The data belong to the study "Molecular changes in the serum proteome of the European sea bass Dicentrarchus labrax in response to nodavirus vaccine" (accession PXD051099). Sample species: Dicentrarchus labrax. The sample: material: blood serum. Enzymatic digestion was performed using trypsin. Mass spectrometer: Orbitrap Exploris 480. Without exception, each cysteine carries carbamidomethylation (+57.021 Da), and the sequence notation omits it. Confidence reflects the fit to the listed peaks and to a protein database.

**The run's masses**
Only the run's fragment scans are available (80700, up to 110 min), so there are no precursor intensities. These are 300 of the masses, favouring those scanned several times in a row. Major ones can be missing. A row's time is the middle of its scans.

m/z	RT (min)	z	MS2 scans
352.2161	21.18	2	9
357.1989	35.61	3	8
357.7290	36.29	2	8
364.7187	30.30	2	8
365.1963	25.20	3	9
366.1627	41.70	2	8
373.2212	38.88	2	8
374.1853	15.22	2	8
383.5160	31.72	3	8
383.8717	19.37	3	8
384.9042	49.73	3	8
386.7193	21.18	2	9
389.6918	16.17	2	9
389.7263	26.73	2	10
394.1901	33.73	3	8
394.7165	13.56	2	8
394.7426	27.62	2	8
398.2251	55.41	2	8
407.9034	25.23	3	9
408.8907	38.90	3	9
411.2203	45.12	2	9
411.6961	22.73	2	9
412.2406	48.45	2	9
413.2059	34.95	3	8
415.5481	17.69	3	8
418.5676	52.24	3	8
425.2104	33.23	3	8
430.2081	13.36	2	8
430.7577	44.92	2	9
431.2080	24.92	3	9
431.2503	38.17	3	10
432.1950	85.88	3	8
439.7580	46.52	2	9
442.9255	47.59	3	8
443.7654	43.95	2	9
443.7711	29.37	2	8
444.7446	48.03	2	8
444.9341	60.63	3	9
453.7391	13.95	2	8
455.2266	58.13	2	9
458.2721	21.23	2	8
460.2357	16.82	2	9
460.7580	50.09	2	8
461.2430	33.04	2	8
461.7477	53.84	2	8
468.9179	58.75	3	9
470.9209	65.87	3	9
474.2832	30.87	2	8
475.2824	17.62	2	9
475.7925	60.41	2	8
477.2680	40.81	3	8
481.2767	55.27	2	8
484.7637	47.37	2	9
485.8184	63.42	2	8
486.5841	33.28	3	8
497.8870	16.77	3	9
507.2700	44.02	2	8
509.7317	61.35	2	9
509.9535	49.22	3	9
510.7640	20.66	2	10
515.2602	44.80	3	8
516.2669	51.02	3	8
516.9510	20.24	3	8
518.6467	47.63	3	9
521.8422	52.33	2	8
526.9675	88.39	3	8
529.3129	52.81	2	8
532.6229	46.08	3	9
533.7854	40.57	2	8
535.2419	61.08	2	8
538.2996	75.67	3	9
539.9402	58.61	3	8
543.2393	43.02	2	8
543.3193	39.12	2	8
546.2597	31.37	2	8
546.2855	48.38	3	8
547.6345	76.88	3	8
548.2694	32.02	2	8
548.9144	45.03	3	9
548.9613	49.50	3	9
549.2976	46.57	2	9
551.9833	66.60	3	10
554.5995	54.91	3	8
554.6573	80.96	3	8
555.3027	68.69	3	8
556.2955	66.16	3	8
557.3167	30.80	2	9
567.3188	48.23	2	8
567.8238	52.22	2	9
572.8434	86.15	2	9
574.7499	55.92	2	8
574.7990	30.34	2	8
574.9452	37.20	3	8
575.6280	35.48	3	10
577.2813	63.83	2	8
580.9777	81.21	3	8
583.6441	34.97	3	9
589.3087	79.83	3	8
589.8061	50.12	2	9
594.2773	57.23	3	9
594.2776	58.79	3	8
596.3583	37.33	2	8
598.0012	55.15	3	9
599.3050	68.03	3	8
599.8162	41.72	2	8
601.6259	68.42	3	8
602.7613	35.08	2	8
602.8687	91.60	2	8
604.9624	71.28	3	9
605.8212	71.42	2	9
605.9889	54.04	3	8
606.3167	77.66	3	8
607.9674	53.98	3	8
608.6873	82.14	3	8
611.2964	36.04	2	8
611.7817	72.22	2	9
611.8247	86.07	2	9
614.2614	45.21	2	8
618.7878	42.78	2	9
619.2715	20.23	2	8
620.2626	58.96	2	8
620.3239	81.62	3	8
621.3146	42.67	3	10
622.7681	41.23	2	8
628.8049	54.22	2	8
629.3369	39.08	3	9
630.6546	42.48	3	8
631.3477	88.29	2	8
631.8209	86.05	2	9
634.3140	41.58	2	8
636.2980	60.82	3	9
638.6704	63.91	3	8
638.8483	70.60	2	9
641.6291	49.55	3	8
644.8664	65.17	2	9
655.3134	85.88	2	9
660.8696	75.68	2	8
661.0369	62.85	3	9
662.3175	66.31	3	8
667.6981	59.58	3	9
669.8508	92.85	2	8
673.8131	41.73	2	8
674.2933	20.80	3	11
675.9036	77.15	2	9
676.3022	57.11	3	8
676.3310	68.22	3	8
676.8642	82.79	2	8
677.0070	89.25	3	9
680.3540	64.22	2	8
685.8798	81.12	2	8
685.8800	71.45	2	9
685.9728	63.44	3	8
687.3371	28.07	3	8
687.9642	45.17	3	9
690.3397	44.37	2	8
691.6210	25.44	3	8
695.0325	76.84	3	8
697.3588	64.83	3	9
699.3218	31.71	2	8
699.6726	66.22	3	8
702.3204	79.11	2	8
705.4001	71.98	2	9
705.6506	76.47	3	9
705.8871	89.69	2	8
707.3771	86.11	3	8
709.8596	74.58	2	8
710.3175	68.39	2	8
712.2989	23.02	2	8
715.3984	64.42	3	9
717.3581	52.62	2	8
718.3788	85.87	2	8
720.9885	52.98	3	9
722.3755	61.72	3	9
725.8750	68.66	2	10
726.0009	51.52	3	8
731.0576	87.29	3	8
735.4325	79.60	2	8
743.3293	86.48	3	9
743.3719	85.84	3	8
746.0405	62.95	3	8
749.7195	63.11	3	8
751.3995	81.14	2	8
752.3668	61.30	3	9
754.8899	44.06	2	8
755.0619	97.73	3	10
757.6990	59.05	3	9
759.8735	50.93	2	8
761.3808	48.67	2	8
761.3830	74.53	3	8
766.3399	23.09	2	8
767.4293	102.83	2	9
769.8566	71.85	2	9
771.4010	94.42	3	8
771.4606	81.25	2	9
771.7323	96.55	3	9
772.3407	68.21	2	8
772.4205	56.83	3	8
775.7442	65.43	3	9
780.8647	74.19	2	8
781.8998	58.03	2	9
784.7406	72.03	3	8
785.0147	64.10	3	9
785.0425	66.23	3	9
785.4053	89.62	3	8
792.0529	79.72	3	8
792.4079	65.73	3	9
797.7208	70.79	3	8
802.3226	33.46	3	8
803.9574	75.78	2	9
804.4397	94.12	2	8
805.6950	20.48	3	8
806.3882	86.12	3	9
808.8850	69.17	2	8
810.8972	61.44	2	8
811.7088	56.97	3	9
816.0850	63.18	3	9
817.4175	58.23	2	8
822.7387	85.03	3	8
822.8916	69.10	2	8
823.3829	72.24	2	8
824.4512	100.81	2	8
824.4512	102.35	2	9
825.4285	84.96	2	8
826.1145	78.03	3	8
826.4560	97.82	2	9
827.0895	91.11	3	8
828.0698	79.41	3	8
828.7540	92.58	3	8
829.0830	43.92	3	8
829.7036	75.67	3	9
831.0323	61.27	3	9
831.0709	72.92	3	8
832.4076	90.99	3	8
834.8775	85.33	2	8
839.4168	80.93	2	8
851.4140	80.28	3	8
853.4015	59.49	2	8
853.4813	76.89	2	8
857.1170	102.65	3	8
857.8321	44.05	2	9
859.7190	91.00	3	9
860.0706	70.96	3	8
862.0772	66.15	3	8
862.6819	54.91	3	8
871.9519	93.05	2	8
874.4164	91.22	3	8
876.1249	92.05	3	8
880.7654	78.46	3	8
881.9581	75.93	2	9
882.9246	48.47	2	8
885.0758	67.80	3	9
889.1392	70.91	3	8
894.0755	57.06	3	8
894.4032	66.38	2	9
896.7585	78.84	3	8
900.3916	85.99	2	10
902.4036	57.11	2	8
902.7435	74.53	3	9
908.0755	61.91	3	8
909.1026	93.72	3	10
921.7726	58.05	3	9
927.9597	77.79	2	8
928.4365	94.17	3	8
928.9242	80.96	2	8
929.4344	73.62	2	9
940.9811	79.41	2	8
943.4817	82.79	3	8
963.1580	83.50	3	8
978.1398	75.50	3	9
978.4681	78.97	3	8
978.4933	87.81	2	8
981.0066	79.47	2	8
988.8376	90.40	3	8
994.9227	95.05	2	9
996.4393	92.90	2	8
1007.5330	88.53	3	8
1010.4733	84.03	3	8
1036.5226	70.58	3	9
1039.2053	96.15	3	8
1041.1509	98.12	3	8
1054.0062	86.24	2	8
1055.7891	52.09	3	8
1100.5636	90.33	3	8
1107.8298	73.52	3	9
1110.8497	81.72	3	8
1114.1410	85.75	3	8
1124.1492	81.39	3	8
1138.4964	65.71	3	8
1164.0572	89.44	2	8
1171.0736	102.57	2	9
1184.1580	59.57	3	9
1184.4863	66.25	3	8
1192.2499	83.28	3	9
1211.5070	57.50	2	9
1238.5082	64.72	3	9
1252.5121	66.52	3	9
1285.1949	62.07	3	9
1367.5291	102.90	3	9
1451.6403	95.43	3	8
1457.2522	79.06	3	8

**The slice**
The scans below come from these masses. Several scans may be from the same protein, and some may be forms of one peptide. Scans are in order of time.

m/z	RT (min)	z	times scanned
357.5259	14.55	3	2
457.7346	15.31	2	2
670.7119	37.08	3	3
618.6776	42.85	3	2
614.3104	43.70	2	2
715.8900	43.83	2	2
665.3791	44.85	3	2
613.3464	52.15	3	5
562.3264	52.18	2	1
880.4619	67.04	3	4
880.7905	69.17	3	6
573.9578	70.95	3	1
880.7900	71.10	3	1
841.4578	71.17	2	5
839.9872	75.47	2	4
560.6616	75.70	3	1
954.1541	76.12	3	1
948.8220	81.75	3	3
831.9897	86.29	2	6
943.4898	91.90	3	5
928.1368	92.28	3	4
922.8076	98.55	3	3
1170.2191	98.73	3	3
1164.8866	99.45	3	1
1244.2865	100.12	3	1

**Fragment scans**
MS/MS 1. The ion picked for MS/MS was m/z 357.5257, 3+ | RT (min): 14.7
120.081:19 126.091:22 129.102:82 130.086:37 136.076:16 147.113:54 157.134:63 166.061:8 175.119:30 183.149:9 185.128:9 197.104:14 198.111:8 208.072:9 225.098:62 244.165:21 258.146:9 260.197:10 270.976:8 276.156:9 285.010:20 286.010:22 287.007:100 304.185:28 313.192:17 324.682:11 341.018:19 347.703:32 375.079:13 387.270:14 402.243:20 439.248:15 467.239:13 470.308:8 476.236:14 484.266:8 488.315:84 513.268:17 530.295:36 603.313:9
Fragment assignments:
  120.08 Imm-F
  129.10 y1-H2O
  130.09 y1-NH3
  136.08 Imm-Y
  147.11 y1
  258.15 y2-H2O
  276.16 y2
  324.68 b5-H2O(2+)
  439.25 a3
  467.24 b3
  476.24 y4
Rank 1: RFYKAEEK
Confidence: firm, 98%
Source protein: Vitellogenin domain-containing protein (apobb.1, A0A8C4GX89)

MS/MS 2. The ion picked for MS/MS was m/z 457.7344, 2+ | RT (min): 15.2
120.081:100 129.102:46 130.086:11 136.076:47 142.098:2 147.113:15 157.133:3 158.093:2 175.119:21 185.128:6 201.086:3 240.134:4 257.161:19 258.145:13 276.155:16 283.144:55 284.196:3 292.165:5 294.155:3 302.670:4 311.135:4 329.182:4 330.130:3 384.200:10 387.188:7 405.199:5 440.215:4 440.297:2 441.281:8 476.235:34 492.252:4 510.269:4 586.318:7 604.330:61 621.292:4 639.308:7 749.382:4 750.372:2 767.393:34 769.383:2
Against scan 1, this peptide measures about 156.10 Da lighter. Recurring here: scan 1's y1, y2 and y4. Shifted by that mass: scan 1's b3 to 311.14 (b2 here).
Fragment assignments:
  120.08 Imm-F
  129.10 y1-H2O
  130.09 y1-NH3
  136.08 Imm-Y
  147.11 y1
  201.09 int. AE
  258.15 y2-H2O
  276.16 y2
  283.14 a2
  292.17 int. YK
  294.16 y5-NH3(2+)
  302.67 y5(2+)
  311.14 b2
  329.18 int. KAE
  330.13 int. AEE
  384.20 y6(2+)
  387.19 y3-H2O
  405.20 y3
  476.24 y4
  510.27 b4
  586.32 y5-H2O
  604.33 y5
  639.31 b5
  749.38 y6-H2O
  750.37 y6-NH3
  767.39 y6
Rank 1: FYKAEEK
Confidence: firm, 99%
Source protein: Vitellogenin domain-containing protein (apobb.1, A0A8C4GX89)

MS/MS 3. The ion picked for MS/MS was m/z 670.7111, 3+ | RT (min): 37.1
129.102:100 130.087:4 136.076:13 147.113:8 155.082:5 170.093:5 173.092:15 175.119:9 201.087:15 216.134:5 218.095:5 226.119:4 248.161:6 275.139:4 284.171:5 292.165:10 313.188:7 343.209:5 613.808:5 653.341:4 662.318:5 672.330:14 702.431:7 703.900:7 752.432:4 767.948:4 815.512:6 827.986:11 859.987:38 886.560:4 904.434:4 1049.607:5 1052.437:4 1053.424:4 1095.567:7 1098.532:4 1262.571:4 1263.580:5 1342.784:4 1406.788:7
Fragment assignments:
  136.08 Imm-Y
  175.12 y1
  275.14 b2-NH3
  292.17 b2
  313.19 int. KPS
  343.21 y6-NH3(2+)
  702.43 y6
  703.90 y12(2+)
  767.95 y13(2+)
  815.51 y7
  827.99 y15-CH4SO(2+)
  859.99 y15(2+)
  886.56 y8
  1049.61 y9
  1342.78 y12-CH4SO
  1406.79 y12
Rank 1: YKPSKPIM[+15.9949]YALSNVVKR
Confidence: firm, 99%
Source protein: Vitellogenin domain-containing protein (apobb.1, A0A8C4GX89)

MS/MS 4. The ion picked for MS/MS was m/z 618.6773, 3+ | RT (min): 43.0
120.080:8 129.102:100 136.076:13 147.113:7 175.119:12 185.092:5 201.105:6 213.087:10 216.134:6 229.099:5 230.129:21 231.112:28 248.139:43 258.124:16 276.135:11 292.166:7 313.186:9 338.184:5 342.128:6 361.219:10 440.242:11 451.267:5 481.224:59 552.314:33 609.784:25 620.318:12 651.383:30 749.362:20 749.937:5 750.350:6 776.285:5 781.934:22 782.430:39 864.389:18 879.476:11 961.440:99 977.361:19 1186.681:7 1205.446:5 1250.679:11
Relative to scan 3, the neutral mass is about 156.10 Da lighter. Shared peaks include scan 3's b2. Shifted by that mass, divided by the ion's charge: that scan's y12 to 1250.68 (y11 here), y15(2+) to 781.93 (y14(2+) here).
Fragment assignments:
  129.10 y1-H2O
  136.08 Imm-Y
  147.11 y1
  292.17 b2
  361.22 a3
  749.94 y14-CH4SO(2+)
  781.93 y14(2+)
  782.43 y14(2+) iso1
  1186.68 y11-CH4SO
  1250.68 y11
Rank 1: YKPSKPIM[+15.9949]YALSNVVK
Confidence: tentative, 60%
Runners-up: another sequence or form (tentative, 40%)
Source protein: Vitellogenin domain-containing protein (apobb.1, A0A8C4GX89), if the peptide is right
Likely also present: QFPDECVSVR, 2+, precursor 618.79. Ions: y1 175.12, b2 276.14, y5 620.32, y6 749.36, y7 864.39, y8 961.44

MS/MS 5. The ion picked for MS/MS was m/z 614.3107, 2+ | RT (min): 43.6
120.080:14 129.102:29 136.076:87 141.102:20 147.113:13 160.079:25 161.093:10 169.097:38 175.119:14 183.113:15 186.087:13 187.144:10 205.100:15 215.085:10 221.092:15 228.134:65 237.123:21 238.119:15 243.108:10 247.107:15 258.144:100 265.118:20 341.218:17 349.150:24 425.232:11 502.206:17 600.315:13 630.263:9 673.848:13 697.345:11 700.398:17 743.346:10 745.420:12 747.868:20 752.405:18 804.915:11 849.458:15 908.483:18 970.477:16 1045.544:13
Fragment assignments:
  161.09 y2
  228.13 b3
  258.14 y3
  341.22 b4
  502.21 int. QCVN
  970.48 b9
Rank 1: GAVIQCVNQPAA
Confidence: fair, 70%
Runners-up: another sequence or form (speculative, 30%)
Source protein: Vitellogenin domain-containing protein (apobb.1, A0A8C4GX89), if the peptide is right

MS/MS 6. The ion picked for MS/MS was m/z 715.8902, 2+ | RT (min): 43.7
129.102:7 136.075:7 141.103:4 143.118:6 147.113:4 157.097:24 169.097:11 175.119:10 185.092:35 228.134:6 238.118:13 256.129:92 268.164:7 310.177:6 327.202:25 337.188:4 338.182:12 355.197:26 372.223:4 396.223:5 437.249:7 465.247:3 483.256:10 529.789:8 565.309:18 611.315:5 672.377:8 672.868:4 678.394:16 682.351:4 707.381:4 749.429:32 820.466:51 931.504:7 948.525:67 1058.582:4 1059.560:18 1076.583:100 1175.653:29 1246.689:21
Fragment assignments:
  136.08 Imm-Y
  141.10 int. PA-CO
  157.10 a2
  169.10 int. PA
  175.12 y1
  185.09 b2
  228.13 a3
  238.12 b3-H2O
  256.13 b3
  268.16 int. PAV
  327.20 a4
  337.19 b4-H2O
  338.18 y2
  355.20 b4
  396.22 int. PAVQ
  437.25 y3
  465.25 b5-H2O
  483.26 b5
  565.31 y4
  611.32 b6
  672.38 y12(2+)
  678.39 y5
  682.35 b7
  707.38 precursor-NH3(2+)
  749.43 y6
  820.47 y7
  931.50 y8-NH3
  948.53 y8
  1059.56 y9-NH3
  1076.58 y9
  1175.65 y10
  1246.69 y11
Rank 1: SPAVQQAAIQVYR
Confidence: firm, 99%
Source protein: Vitellogenin domain-containing protein (apobb.1, A0A8C4GX89)

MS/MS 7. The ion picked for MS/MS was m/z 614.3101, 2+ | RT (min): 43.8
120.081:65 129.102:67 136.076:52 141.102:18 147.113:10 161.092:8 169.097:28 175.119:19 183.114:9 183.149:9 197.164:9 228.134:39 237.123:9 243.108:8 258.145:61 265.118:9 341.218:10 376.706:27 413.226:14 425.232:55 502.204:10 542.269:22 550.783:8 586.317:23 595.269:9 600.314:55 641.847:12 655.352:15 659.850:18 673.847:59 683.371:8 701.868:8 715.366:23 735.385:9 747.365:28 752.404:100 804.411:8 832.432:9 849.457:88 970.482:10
Fragment assignments:
  161.09 y2
  228.13 b3
  258.15 y3
  341.22 b4
  970.48 b9
Rank 1: GAVIQCVNQPAA
Confidence: fair, 65%
Runners-up: another sequence or form (speculative, 35%)
Source protein: Vitellogenin domain-containing protein (apobb.1, A0A8C4GX89), if the peptide is right

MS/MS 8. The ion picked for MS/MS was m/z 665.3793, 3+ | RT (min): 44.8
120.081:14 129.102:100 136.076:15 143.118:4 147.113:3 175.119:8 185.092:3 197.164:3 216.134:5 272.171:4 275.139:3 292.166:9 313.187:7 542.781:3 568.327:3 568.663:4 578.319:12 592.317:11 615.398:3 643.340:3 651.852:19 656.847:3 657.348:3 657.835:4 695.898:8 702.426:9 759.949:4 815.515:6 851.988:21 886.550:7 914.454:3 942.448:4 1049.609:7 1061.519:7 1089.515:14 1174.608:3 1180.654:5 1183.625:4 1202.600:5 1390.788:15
Against scan 3, the neutral mass is about 16.00 Da lighter. Recurring here: that scan's b2, y1, y6, y7, y8 and y9. Shifted by that mass, divided by the ion's charge: scan 3's y12 to 1390.79, y12(2+) to 695.90, y13(2+) to 759.95, y15(2+) to 851.99.
Fragment assignments:
  136.08 Imm-Y
  175.12 y1
  275.14 b2-NH3
  292.17 b2
  313.19 int. KPS
  568.33 y15(3+)
  568.66 y15(3+) iso1
  615.40 y5
  695.90 y12(2+)
  702.43 y6
  759.95 y13(2+)
  815.52 y7
  851.99 y15(2+)
  886.55 y8
  1049.61 y9
  1180.65 y10
  1390.79 y12
Rank 1: YKPSKPIMYALSNVVKR
Confidence: firm, 99%
Source protein: Vitellogenin domain-containing protein (apobb.1, A0A8C4GX89)

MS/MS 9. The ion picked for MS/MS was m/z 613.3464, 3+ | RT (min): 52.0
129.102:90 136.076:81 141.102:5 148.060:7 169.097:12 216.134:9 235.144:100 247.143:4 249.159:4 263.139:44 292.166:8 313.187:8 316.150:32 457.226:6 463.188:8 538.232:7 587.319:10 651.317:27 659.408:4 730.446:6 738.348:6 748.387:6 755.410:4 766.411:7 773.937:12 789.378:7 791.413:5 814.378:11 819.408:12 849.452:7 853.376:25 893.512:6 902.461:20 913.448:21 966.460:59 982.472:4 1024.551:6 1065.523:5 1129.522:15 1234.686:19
Compared with scan 8, this peptide measures about 156.10 Da lighter. Shared peaks include scan 8's b2. Shifted by that mass: scan 8's y7 to 659.41 (y6 here), y8 to 730.45 (y7 here), y9 to 893.51 (y8 here), y10 to 1024.55 (y9 here), y12 to 1234.69 (y11 here).
Fragment assignments:
  129.10 y1-H2O
  136.08 Imm-Y
  292.17 b2
  313.19 int. KPS
  587.32 b5-NH3
  659.41 y6
  730.45 y7
  773.94 y14(2+)
  893.51 y8
  1024.55 y9
  1234.69 y11
Rank 1: YKPSKPIMYALSNVVK
Confidence: good, 90%
Source protein: Vitellogenin domain-containing protein (apobb.1, A0A8C4GX89)

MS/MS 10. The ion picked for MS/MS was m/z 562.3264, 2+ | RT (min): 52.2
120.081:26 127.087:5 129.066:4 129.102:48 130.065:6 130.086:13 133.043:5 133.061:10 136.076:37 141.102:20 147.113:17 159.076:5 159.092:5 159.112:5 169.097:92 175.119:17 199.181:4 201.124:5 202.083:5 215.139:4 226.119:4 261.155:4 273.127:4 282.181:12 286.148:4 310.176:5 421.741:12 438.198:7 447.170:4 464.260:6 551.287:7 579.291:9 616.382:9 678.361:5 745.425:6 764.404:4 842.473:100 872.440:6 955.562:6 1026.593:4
Fragment assignments:
  141.10 a2
  169.10 b2
  175.12 y1
  282.18 b3
  421.74 y8(2+)
  616.38 y6
  745.43 y7
  842.47 y8
  955.56 y9
  1026.59 y10
Rank 1: PAIPEALAVSR
Confidence: firm, 99%
Source protein: Vitellogenin domain-containing protein (apobb.1, A0A8C4GX89)

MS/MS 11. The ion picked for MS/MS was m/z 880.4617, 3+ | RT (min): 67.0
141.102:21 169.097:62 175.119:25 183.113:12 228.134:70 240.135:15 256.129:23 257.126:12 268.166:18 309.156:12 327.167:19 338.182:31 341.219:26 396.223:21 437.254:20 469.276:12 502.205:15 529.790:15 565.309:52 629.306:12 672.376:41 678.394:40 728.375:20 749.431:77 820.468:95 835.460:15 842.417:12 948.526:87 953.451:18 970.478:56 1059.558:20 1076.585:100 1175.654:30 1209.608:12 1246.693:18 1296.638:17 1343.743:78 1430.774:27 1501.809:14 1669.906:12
Relative to scan 6, the neutral mass is about 1208.60 Da heavier. Shared peaks include that scan's y5, y6, y7, y8, y9, y10, y11 and y12(2+).
Fragment assignments:
  141.10 int. PA-CO
  169.10 int. PA
  175.12 y1
  228.13 b3
  240.14 int. PAA
  256.13 int. ASP
  257.13 int. QQ
  268.17 int. PAV
  327.17 int. PAAS
  338.18 y2
  341.22 b4
  396.22 int. PAVQ
  437.25 y3
  469.28 b5
  502.21 int. QCVN
  565.31 y4
  629.31 b6
  672.38 y12(2+)
  678.39 y5
  728.38 b7
  749.43 y6
  820.47 y7
  835.46 y16(2+)
  842.42 b8
  948.53 y8
  953.45 b9-NH3
  970.48 b9
  1059.56 y9-NH3
  1076.59 y9
  1175.65 y10
  1209.61 b12
  1246.69 y11
  1296.64 b13
  1343.74 y12
  1430.77 y13
  1501.81 y14
  1669.91 y16
Rank 1: GAVIQCVNQPAASPAVQQAAIQVYR
Confidence: firm, 99%
Source protein: Vitellogenin domain-containing protein (apobb.1, A0A8C4GX89)

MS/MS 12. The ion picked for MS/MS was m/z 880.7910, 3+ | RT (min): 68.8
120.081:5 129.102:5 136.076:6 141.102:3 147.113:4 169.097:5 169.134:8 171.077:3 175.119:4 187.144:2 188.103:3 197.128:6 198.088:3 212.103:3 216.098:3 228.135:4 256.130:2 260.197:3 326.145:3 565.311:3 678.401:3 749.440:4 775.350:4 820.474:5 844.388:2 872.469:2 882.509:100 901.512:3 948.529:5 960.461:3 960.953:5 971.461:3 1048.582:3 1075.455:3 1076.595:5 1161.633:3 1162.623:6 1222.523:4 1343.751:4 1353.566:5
Fragment assignments:
  136.08 Imm-Y
  175.12 y1
  228.14 b3
  565.31 y4
  678.40 y5
  749.44 y6
  820.47 y7
  948.53 y8
  971.46 b9
  1076.60 y9
  1343.75 y12
Rank 1: GAVIQCVN[+0.9840]QPAASPAVQQAAIQVYR
Confidence: tentative, 40%
Runners-up: GAVIQ[+0.9840]CVNQPAASPAVQQAAIQVYR (speculative, 25%); GAVIQCVNQ[+0.9840]PAASPAVQQAAIQVYR (speculative, 25%)
The fragments leave the site open.
Source protein: Vitellogenin domain-containing protein (apobb.1, A0A8C4GX89)

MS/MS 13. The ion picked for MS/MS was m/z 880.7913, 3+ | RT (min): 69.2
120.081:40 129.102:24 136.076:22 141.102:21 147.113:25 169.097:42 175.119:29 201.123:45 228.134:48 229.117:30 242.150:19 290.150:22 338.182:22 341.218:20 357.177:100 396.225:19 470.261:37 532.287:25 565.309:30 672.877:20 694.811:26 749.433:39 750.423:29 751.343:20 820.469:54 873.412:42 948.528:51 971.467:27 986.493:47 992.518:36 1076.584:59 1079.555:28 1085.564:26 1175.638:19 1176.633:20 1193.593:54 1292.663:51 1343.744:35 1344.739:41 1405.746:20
Compared with scan 11, the neutral mass is about 0.99 Da heavier. Shared peaks include that scan's y1, y2, y4, y6, y7, y8, y9 and y12. Moved by the same mass: scan 11's b5 to 470.26, b9 to 971.47.
Fragment assignments:
  136.08 Imm-Y
  175.12 y1
  228.13 b3
  338.18 y2
  341.22 b4
  396.23 int. PAVQ
  470.26 b5
  565.31 y4
  749.43 y6
  820.47 y7
  948.53 y8
  971.47 b9
  1076.58 y9
  1343.74 y12
  1344.74 y12 iso1
Rank 1: GAVIQ[+0.9840]CVNQPAASPAVQQAAIQVYR
Confidence: fair, 80%
Runners-up: GAVIQCVN[+0.9840]QPAASPAVQQAAIQVYR (speculative, 10%); GAVIQCVNQ[+0.9840]PAASPAVQQAAIQVYR (speculative, 5%)
The fragments leave the site open.
Source protein: Vitellogenin domain-containing protein (apobb.1, A0A8C4GX89)

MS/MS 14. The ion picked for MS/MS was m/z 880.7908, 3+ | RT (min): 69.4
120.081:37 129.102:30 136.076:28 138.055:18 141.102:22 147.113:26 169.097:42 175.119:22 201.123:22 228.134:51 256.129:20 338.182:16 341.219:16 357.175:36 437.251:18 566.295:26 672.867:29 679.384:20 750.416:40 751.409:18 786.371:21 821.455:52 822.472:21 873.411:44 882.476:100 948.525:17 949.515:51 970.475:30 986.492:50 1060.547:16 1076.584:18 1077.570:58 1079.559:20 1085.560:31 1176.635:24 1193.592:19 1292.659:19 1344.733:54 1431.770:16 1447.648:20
Relative to scan 11, the neutral mass is about 0.99 Da heavier. The peaks in common include scan 11's b3, b4, b9, y1, y2 and y3. Moved by the same mass: that scan's y4 to 566.30, y5 to 679.38, y6 to 750.42, y7 to 821.46, y8 to 949.52.
Fragment assignments:
  136.08 Imm-Y
  141.10 int. PA-CO
  169.10 int. PA
  175.12 y1
  228.13 b3
  256.13 int. ASP
  338.18 y2
  341.22 b4
  437.25 y3
  566.30 y4
  672.87 y12(2+)
  679.38 y5
  750.42 y6
  821.46 y7
  949.52 y8
  970.48 b9
  1060.55 y9-NH3
  1077.57 y9
  1176.64 y10
  1344.73 y12
  1431.77 y13
Rank 1: GAVIQCVNQPAASPAVQQAAIQ[+0.9840]VYR
Confidence: firm, 99%
Source protein: Vitellogenin domain-containing protein (apobb.1, A0A8C4GX89)

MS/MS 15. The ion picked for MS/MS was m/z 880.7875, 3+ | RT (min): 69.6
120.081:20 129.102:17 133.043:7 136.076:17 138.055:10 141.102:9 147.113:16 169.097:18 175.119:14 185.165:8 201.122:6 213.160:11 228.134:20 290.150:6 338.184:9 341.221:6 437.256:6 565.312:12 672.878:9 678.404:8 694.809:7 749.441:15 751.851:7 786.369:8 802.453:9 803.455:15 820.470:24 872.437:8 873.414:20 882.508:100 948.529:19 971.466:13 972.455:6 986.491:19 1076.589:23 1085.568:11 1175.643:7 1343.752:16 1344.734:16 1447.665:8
Fragment assignments:
  133.04 Imm-C(cam)
  136.08 Imm-Y
  175.12 y1
  228.13 b3
  338.18 y2
  341.22 b4
  437.26 y3
  565.31 y4
  678.40 y5
  749.44 y6
  803.46 y7-NH3
  820.47 y7
  948.53 y8
  971.47 b9
  1076.59 y9
  1175.64 y10
  1343.75 y12
Rank 1: GAVIQCVN[+0.9840]QPAASPAVQQAAIQVYR
Confidence: tentative, 40%
Runners-up: GAVIQCVNQ[+0.9840]PAASPAVQQAAIQVYR (speculative, 30%); GAVIQ[+0.9840]CVNQPAASPAVQQAAIQVYR (speculative, 25%)
The fragments leave the site open.
Source protein: Vitellogenin domain-containing protein (apobb.1, A0A8C4GX89)

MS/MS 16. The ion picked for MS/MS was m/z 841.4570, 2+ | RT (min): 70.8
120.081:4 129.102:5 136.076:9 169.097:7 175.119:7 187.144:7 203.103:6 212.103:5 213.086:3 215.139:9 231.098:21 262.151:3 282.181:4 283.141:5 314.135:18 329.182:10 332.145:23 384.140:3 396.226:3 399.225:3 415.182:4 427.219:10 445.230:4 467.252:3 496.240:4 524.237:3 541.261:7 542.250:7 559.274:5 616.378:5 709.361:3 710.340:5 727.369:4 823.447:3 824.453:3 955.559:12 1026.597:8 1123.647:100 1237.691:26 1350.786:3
Relative to scan 10, the neutral mass is about 558.26 Da heavier. Recurring here: scan 10's y1, y6, y9 and y10. Moved by the same mass: scan 10's b2 to 727.37 (b7 here).
Fragment assignments:
  169.10 int. PA
  175.12 y1
  187.14 int. TL-CO
  203.10 a2
  212.10 int. NP
  213.09 b2-H2O
  215.14 int. TL
  231.10 b2
  262.15 y2
  282.18 int. PAI
  283.14 int. NPA
  314.14 b3-H2O
  329.18 int. TLN
  332.15 b3
  396.23 int. LNPA
  427.22 b4-H2O
  445.23 b4
  541.26 b5-H2O
  542.25 b5-NH3
  559.27 b5
  616.38 y6
  710.34 b7-NH3
  727.37 b7
  955.56 y9
  1026.60 y10
  1123.65 y11
  1237.69 y12
  1350.79 y13
Rank 1: TETLNPAIPEALAVSR
Confidence: firm, 99%
Source protein: Vitellogenin domain-containing protein (apobb.1, A0A8C4GX89)

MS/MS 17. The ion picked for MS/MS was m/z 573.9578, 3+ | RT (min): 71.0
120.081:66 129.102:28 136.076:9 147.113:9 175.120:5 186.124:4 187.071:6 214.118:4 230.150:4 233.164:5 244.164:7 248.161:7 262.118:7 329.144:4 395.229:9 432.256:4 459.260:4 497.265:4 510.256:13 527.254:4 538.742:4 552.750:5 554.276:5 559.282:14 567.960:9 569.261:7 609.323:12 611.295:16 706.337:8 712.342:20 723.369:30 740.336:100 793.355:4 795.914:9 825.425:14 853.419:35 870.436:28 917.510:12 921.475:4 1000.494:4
Fragment assignments: no assignments
Rank 1: not identified

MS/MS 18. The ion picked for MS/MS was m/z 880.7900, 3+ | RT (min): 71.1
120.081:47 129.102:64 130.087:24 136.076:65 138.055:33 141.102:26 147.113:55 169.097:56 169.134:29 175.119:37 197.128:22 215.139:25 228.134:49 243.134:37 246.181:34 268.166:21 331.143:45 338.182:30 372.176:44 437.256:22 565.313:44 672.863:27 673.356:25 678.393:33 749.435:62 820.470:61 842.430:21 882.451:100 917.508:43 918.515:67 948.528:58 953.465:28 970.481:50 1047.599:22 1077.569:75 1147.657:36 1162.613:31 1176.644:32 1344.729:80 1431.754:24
Same precursor as scan 14, but 2 min later. A modification may sit on another residue here, which would move the fragments between the two sites. Shared peaks include scan 14's y1, y2, y3, y9, y10, y12, y12(2+) and y13.
Fragment assignments:
  136.08 Imm-Y
  141.10 int. PA-CO
  169.10 int. PA
  175.12 y1
  228.13 b3
  268.17 int. PAV
  338.18 y2
  437.26 y3
  565.31 y4
  672.86 y12(2+)
  678.39 y5
  749.44 y6
  820.47 y7
  842.43 b8
  948.53 y8
  953.47 b9-NH3
  970.48 b9
  1077.57 y9
  1176.64 y10
  1344.73 y12
  1431.75 y13
Rank 1: GAVIQCVNQPAASPAVQ[+0.9840]QAAIQVYR
Confidence: firm, 98%
Source protein: Vitellogenin domain-containing protein (apobb.1, A0A8C4GX89)

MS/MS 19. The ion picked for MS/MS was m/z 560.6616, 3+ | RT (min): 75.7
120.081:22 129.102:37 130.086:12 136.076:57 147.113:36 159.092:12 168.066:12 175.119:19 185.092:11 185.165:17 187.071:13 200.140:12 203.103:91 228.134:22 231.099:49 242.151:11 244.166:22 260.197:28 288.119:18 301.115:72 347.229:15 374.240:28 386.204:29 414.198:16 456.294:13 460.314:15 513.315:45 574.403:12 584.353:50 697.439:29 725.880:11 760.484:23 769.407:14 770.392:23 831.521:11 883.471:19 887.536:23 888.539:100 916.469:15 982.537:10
Fragment assignments:
  175.12 y1
  185.17 a2
  242.15 int. LAG
  456.29 y4
  513.32 y5
  584.35 y6
  697.44 y7
  770.39 b8
  883.47 b9
  982.54 b10
Rank 1: VIGNM[+15.9949]APALVLAGPALR picked at isotope +1
Confidence: good, 85%
Runners-up: another sequence or form (speculative, 15%)
Source protein: Vitellogenin domain-containing protein (apobb.1, A0A8C4GX89)

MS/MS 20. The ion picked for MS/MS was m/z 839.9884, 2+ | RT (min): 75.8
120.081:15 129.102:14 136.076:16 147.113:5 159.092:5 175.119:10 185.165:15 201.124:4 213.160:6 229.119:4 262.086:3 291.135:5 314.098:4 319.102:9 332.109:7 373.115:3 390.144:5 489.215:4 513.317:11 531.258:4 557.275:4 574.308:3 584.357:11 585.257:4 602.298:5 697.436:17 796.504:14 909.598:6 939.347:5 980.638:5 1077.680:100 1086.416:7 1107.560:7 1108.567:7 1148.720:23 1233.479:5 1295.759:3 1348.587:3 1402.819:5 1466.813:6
Fragment assignments:
  175.12 y1
  185.17 a2
  213.16 b2
  262.09 int. NM[+15.9949]
  390.14 int. GNM[+15.9949]A
  513.32 y5
  531.26 b5
  584.36 y6
  602.30 b6
  697.44 y7
  796.50 y8
  909.60 y9
  980.64 y10
  1077.68 y11
  1148.72 y12
  1295.76 y13
  1402.82 y15-CH4SO
  1466.81 y15
Rank 1: VIGNM[+15.9949]APALVLAGPALR
Confidence: firm, 99%
Source protein: Vitellogenin domain-containing protein (apobb.1, A0A8C4GX89)

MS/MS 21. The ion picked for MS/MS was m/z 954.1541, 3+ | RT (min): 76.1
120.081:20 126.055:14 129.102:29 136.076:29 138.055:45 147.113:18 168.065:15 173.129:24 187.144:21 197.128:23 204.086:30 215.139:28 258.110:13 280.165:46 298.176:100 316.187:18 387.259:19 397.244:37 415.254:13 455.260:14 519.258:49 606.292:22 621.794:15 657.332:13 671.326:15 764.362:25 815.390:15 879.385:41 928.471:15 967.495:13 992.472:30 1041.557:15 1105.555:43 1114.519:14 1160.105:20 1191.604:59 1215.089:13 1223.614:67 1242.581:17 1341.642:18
Fragment assignments:
  129.10 y1-H2O
  147.11 y1
  187.14 a2
  197.13 b2-H2O
  215.14 b2
  298.18 b3-H2O
  316.19 b3
  387.26 a4
  397.24 b4-H2O
  415.25 b4
  455.26 y4-CH4SO
  519.26 y4
  606.29 y5
  764.36 y7
  815.39 y8-CH4SO
  879.39 y8
  928.47 y9-CH4SO
  992.47 y9
  1041.56 y10-CH4SO
  1105.56 y10
  1191.60 y21-CH4SO(2+)
  1215.09 y21-NH3(2+)
  1223.61 y21(2+)
Rank 1: LTTVPEENREVIM[+15.9949]QVLLDSASPM[+15.9949]QK
Confidence: good, 90%
Source protein: Vitellogenin domain-containing protein (apobb.1, A0A8C4GX89)

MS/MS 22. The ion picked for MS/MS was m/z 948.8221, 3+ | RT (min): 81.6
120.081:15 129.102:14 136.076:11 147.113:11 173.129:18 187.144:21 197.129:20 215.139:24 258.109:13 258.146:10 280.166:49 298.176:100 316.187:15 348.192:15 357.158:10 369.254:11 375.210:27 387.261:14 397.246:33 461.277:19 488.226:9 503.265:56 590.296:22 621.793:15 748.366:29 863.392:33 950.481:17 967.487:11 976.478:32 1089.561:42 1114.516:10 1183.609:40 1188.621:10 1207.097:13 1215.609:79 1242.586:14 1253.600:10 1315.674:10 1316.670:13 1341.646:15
Against scan 21, the neutral mass is about 16.00 Da lighter. Recurring here: that scan's b2, b3 and y1. Shifted by that mass: scan 21's y4 to 503.27, y5 to 590.30, y7 to 748.37, y8 to 863.39, y9 to 976.48.
Fragment assignments:
  129.10 y1-H2O
  147.11 y1
  187.14 a2
  197.13 b2-H2O
  215.14 b2
  258.15 y2-NH3
  298.18 b3-H2O
  316.19 b3
  357.16 int. PMQ
  397.25 b4-H2O
  503.27 y4
  590.30 y5
  748.37 y7
  863.39 y8
  976.48 y9
  1089.56 y10
  1183.61 y21-CH4SO(2+)
  1188.62 y11
  1207.10 y21-NH3(2+)
  1215.61 y21(2+)
  1315.67 y23(2+)
Rank 1: LTTVPEENREVIM[+15.9949]QVLLDSASPMQK
Confidence: firm, 99%
Source protein: Vitellogenin domain-containing protein (apobb.1, A0A8C4GX89)

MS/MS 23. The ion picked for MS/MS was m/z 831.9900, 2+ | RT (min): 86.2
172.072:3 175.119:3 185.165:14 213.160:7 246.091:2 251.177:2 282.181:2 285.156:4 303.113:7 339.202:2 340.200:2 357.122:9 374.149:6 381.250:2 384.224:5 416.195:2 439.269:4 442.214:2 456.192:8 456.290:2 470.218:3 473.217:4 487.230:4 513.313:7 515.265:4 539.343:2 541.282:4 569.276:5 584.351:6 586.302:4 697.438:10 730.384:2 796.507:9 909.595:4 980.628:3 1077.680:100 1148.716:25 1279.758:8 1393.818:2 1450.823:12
Against scan 20, this peptide measures about 16.00 Da lighter. Shared peaks include that scan's y5, y6, y7, y8, y9, y10, y11 and y12. Shifted by that mass: scan 20's b5 to 515.27, b6 to 586.30, y13 to 1279.76, y15 to 1450.82.
Fragment assignments:
  172.07 int. GN
  175.12 y1
  185.17 a2
  213.16 b2
  246.09 int. NM
  282.18 int. PAL
  285.16 int. IGN
  303.11 int. GNM
  339.20 int. LAGP
  374.15 int. GNMA
  381.25 int. PALV
  384.22 b4
  416.20 int. IGNM
  439.27 y4-NH3
  456.29 y4
  513.31 y5
  515.27 b5
  539.34 y11(2+)
  569.28 b6-NH3
  584.35 y6
  586.30 b6
  697.44 y7
  796.51 y8
  909.60 y9
  980.63 y10
  1077.68 y11
  1148.72 y12
  1279.76 y13
  1450.82 y15
Rank 1: VIGNMAPALVLAGPALR
Confidence: firm, 99%
Source protein: Vitellogenin domain-containing protein (apobb.1, A0A8C4GX89)

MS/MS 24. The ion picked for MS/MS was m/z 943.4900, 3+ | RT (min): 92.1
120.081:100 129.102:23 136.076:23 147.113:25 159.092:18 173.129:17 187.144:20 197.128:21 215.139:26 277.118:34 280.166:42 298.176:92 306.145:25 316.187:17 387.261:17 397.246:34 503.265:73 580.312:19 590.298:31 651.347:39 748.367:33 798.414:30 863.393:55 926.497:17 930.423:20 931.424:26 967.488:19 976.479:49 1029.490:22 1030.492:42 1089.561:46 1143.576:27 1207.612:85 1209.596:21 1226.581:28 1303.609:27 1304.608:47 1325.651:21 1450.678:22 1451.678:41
Compared with scan 22, this peptide measures about 16.00 Da lighter. The peaks in common include scan 22's b3, y1, y4, y5, y7, y8, y9 and y10. Shifted by that mass, divided by the ion's charge: that scan's y21(2+) to 1207.61.
Fragment assignments:
  129.10 y1-H2O
  147.11 y1
  187.14 a2
  197.13 b2-H2O
  215.14 b2
  298.18 b3-H2O
  316.19 b3
  397.25 b4-H2O
  503.27 y4
  590.30 y5
  748.37 y7
  863.39 y8
  976.48 y9
  1089.56 y10
  1207.61 y21(2+)
Rank 1: LTTVPEENREVIMQVLLDSASPMQK
Confidence: good, 90%
Source protein: Vitellogenin domain-containing protein (apobb.1, A0A8C4GX89)

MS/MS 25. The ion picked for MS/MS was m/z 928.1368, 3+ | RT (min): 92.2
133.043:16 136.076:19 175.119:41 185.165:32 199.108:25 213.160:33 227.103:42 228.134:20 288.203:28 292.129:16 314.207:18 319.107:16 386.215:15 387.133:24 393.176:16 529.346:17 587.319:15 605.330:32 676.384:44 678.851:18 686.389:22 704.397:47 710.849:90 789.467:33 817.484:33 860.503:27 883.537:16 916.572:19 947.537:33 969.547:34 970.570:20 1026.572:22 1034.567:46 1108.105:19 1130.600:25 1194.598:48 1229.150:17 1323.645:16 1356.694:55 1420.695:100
Fragment assignments:
  133.04 Imm-C(cam)
  136.08 Imm-Y
  175.12 y1
  185.17 a2
  199.11 int. TP
  213.16 b2
  227.10 int. PE
  228.13 int. QV
  288.20 y2
  292.13 int. YQ
  314.21 b3
  319.11 int. CGT
  387.13 int. PEC
  393.18 int. TYQ
  529.35 y4
  587.32 b5-H2O
  605.33 b5
  676.38 y5
  678.85 y12-CH4SO(2+)
  686.39 b6-H2O
  704.40 b6
  710.85 y12(2+)
  789.47 y6
  817.48 b7
  860.50 y7
  883.54 y8-CH4SO
  947.54 y8
  970.57 y9-CH4SO
  1034.57 y9
  1130.60 y10-CH4SO
  1194.60 y10
  1323.65 y11
  1356.69 y12-CH4SO
  1420.70 y12
Rank 1: VLTYQVLVQCGTPECSSAIM[+15.9949]QILR
Confidence: firm, 99%
Source protein: Vitellogenin domain-containing protein (apobb.1, A0A8C4GX89)

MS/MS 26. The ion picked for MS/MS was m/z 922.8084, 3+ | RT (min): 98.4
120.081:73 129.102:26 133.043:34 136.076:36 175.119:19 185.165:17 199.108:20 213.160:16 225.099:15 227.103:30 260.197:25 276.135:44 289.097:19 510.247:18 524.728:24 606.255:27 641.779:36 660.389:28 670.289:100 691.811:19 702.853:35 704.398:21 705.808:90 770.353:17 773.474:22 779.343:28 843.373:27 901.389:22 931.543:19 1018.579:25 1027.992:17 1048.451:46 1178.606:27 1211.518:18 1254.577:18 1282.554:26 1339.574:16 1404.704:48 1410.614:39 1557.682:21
Against scan 25, this peptide measures about 15.99 Da lighter. Shared peaks include that scan's b2, b6 and y1. Shifted by that mass: that scan's y5 to 660.39, y6 to 773.47, y8 to 931.54, y9 to 1018.58, y10 to 1178.61.
Fragment assignments:
  133.04 Imm-C(cam)
  136.08 Imm-Y
  175.12 y1
  185.17 a2
  213.16 b2
  660.39 y5
  702.85 y12(2+)
  704.40 b6
  773.47 y6
  931.54 y8
  1018.58 y9
  1178.61 y10
  1404.70 y12
Rank 1: VLTYQVLVQCGTPECSSAIMQILR
Confidence: good, 90%
Source protein: Vitellogenin domain-containing protein (apobb.1, A0A8C4GX89)

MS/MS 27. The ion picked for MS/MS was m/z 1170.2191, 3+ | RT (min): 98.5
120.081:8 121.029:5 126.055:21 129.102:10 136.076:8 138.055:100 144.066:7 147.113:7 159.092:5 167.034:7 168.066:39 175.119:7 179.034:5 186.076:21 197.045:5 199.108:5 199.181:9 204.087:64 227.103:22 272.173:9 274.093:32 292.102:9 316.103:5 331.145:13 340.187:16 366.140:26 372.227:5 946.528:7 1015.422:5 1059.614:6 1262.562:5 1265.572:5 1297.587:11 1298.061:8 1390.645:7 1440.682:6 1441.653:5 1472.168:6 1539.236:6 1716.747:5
Fragment assignments:
  120.08 Imm-F
  136.08 Imm-Y
  175.12 y1
  199.18 a2
  372.23 y3-NH3
  1297.59 y23(2+)
  1390.65 y25(2+)
  1472.17 y26(2+)
  1716.75 y15
Rank 1: LIPEIYSVAEFM[+15.9949]AAQLGDCSGDKDNTFMTLR
Confidence: tentative, 55%
Runners-up: LIPEIYSVAEFMAAQLGDCSGDKDNTFM[+15.9949]TLR (speculative, 5%); another sequence or form (tentative, 40%)
The fragments leave the site open.
Source protein: Vitellogenin domain-containing protein (apobb.1, A0A8C4GX89), if the peptide is right

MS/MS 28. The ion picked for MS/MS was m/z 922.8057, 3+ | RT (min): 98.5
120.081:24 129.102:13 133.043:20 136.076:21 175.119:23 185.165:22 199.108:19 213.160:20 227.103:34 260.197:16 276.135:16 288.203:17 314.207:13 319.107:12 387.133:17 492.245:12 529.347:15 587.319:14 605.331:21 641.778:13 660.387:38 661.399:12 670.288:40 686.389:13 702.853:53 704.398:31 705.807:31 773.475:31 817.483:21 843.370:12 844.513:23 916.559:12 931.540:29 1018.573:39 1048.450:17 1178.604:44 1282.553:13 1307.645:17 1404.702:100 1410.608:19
Same precursor as scan 26 and at about the same time. Recurring here: scan 26's y1, y5, y6, y8, y9, y10, y12 and y12(2+).
Fragment assignments:
  133.04 Imm-C(cam)
  136.08 Imm-Y
  175.12 y1
  185.17 a2
  199.11 int. TP
  213.16 b2
  227.10 int. PE
  288.20 y2
  314.21 b3
  319.11 int. CGT
  387.13 int. PEC
  492.25 int. TYQV
  529.35 y4
  587.32 b5-H2O
  605.33 b5
  660.39 y5
  686.39 b6-H2O
  702.85 y12(2+)
  704.40 b6
  773.48 y6
  817.48 b7
  844.51 y7
  916.56 b8
  931.54 y8
  1018.57 y9
  1178.60 y10
  1307.65 y11
  1404.70 y12
Rank 1: VLTYQVLVQCGTPECSSAIMQILR
Confidence: firm, 99%
Source protein: Vitellogenin domain-containing protein (apobb.1, A0A8C4GX89)

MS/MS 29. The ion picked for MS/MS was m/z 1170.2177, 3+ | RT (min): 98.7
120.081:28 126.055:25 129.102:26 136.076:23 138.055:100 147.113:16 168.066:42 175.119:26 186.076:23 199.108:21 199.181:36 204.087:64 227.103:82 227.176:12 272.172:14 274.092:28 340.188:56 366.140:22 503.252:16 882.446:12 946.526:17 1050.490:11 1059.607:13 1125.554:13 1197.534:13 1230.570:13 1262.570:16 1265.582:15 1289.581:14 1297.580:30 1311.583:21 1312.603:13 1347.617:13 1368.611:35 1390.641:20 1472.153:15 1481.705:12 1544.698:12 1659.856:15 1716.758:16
Fragment assignments:
  120.08 Imm-F
  136.08 Imm-Y
  175.12 y1
  199.18 a2
  227.18 b2
  340.19 int. IPE
  503.25 int. PEIY
  882.45 y7
  1050.49 y19(2+)
  1125.55 y9
  1197.53 y21(2+)
  1265.58 y23-CH4SO(2+)
  1297.58 y23(2+)
  1390.64 y25(2+)
  1472.15 y26(2+)
  1544.70 y13
  1716.76 y15
Rank 1: LIPEIYSVAEFM[+15.9949]AAQLGDCSGDKDNTFMTLR
Confidence: good, 90%
Source protein: Vitellogenin domain-containing protein (apobb.1, A0A8C4GX89)

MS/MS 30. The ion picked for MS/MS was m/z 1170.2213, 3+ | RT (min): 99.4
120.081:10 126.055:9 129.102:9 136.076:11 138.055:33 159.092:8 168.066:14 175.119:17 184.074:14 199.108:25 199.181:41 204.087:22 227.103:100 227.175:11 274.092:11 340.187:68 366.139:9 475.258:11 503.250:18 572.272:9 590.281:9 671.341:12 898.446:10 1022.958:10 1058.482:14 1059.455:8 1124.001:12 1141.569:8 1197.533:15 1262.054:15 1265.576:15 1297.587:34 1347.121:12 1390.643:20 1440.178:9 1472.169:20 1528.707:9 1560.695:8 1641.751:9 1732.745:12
Same precursor as scan 29. A modification may sit on another residue here, which would move the fragments between the two sites. The peaks in common include that scan's b2, y1, y21(2+), y23(2+), y25(2+) and y26(2+).
Fragment assignments:
  120.08 Imm-F
  136.08 Imm-Y
  175.12 y1
  199.11 int. PE-CO
  199.18 a2
  227.10 int. PE
  227.18 b2
  340.19 int. IPE
  503.25 int. PEIY
  590.28 int. PEIYS
  898.45 y7
  1022.96 y18(2+)
  1058.48 y19(2+)
  1124.00 y20(2+)
  1141.57 y9
  1197.53 y21(2+)
  1262.05 y22(2+)
  1265.58 y23-CH4SO(2+)
  1297.59 y23(2+)
  1347.12 y24(2+)
  1390.64 y25(2+)
  1472.17 y26(2+)
  1528.71 y27(2+)
  1560.70 y13
  1641.75 y29(2+)
  1732.75 y15
Rank 1: LIPEIYSVAEFMAAQLGDCSGDKDNTFM[+15.9949]TLR
Confidence: firm, 99%
Source protein: Vitellogenin domain-containing protein (apobb.1, A0A8C4GX89)

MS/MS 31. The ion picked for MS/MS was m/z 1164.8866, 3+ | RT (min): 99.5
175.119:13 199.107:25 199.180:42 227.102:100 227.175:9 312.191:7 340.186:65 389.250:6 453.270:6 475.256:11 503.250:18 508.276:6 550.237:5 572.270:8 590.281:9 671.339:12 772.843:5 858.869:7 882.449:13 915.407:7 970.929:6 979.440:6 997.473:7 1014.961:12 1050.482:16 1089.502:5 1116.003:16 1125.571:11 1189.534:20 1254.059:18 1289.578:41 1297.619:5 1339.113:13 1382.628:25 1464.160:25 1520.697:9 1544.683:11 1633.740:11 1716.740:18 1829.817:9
Compared with scan 29, this peptide measures about 15.99 Da lighter. The peaks in common include scan 29's b2, y1, y7, y9, y13, y15 and y19(2+). Shifted by that mass, divided by the ion's charge: scan 29's y21(2+) to 1189.53, y23(2+) to 1289.58, y25(2+) to 1382.63, y26(2+) to 1464.16.
Fragment assignments:
  175.12 y1
  199.11 int. PE-CO
  199.18 a2
  227.10 int. PE
  227.18 b2
  340.19 int. IPE
  389.25 y3
  453.27 b4
  503.25 int. PEIY
  590.28 int. PEIYS
  772.84 y13(2+)
  858.87 y15(2+)
  882.45 y7
  915.41 y16(2+)
  970.93 y17-NH3(2+)
  979.44 y17(2+)
  997.47 y8
  1014.96 y18(2+)
  1050.48 y19(2+)
  1089.50 y29(3+)
  1116.00 y20(2+)
  1125.57 y9
  1189.53 y21(2+)
  1254.06 y22(2+)
  1289.58 y23(2+)
  1297.62 y11
  1339.11 y24(2+)
  1382.63 y25(2+)
  1464.16 y26(2+)
  1520.70 y27(2+)
  1544.68 y13
  1633.74 y29(2+)
  1716.74 y15
  1829.82 y16
Rank 1: LIPEIYSVAEFMAAQLGDCSGDKDNTFMTLR
Confidence: firm, 99%
Source protein: Vitellogenin domain-containing protein (apobb.1, A0A8C4GX89)

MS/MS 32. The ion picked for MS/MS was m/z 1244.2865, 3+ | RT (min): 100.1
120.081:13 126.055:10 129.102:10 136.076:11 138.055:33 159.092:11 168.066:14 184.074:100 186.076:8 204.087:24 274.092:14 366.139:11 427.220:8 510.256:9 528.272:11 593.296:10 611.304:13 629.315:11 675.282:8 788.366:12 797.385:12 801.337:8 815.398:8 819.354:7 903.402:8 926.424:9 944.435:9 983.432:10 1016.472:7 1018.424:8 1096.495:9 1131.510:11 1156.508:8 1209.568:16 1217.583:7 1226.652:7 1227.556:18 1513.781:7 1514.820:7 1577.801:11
Fragment assignments:
  120.08 Imm-F
  129.10 y1-H2O
  983.43 y8
  1096.50 y9
  1209.57 y10
  1577.80 y14
Rank 1: TFDSSSLEVDATVFALGLVSNPSALLINDM[+15.9949]LEM[+15.9949]AK
Confidence: tentative, 60%
Runners-up: another sequence or form (tentative, 40%)
Source protein: Vitellogenin domain-containing protein (apobb.1, A0A8C4GX89), if the peptide is right

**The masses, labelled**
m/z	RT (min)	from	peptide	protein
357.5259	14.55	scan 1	RFYKAEEK	apobb.1
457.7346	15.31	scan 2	FYKAEEK	apobb.1
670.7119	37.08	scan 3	YKPSKPIM[+15.9949]YALSNVVKR	apobb.1
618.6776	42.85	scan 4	YKPSKPIM[+15.9949]YALSNVVK (uncertain)	apobb.1, if the peptide is right
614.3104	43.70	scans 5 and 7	GAVIQCVNQPAA (uncertain)	apobb.1, if the peptide is right
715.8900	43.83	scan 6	SPAVQQAAIQVYR	apobb.1
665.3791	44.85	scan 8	YKPSKPIMYALSNVVKR	apobb.1
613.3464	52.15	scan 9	YKPSKPIMYALSNVVK	apobb.1
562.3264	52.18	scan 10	PAIPEALAVSR	apobb.1
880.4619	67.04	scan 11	GAVIQCVNQPAASPAVQQAAIQVYR	apobb.1
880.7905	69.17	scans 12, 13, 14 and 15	GAVIQCVNQPAASPAVQQAAIQ[+0.9840]VYR	apobb.1
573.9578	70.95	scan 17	not assigned	-
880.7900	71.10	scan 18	GAVIQCVNQPAASPAVQ[+0.9840]QAAIQVYR	apobb.1
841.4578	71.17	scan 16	TETLNPAIPEALAVSR	apobb.1
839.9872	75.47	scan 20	VIGNM[+15.9949]APALVLAGPALR	apobb.1
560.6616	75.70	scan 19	VIGNM[+15.9949]APALVLAGPALR picked at isotope +1	apobb.1
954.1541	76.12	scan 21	LTTVPEENREVIM[+15.9949]QVLLDSASPM[+15.9949]QK	apobb.1
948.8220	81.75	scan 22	LTTVPEENREVIM[+15.9949]QVLLDSASPMQK	apobb.1
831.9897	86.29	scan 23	VIGNMAPALVLAGPALR	apobb.1
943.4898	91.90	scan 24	LTTVPEENREVIMQVLLDSASPMQK	apobb.1
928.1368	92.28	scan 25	VLTYQVLVQCGTPECSSAIM[+15.9949]QILR	apobb.1
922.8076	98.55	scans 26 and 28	VLTYQVLVQCGTPECSSAIMQILR	apobb.1
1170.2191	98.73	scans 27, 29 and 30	LIPEIYSVAEFMAAQLGDCSGDKDNTFM[+15.9949]TLR	apobb.1
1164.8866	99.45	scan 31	LIPEIYSVAEFMAAQLGDCSGDKDNTFMTLR	apobb.1
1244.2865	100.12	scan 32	TFDSSSLEVDATVFALGLVSNPSALLINDM[+15.9949]LEM[+15.9949]AK (uncertain)	apobb.1, if the peptide is right

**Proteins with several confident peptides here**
- Scans 1, 2, 3, 6, 8, 9, 10, 11, 12, 13, 14, 15, 16, 18, 19, 20, 21, 22, 23, 24, 25, 26, 28, 29, 30 and 31: 12 peptides of Vitellogenin domain-containing protein (apobb.1, A0A8C4GX89). These scans cover residues 344-383 and 419-540 of its 3807 residues. Scans 4, 5, 7, 27 and 32 may belong here too.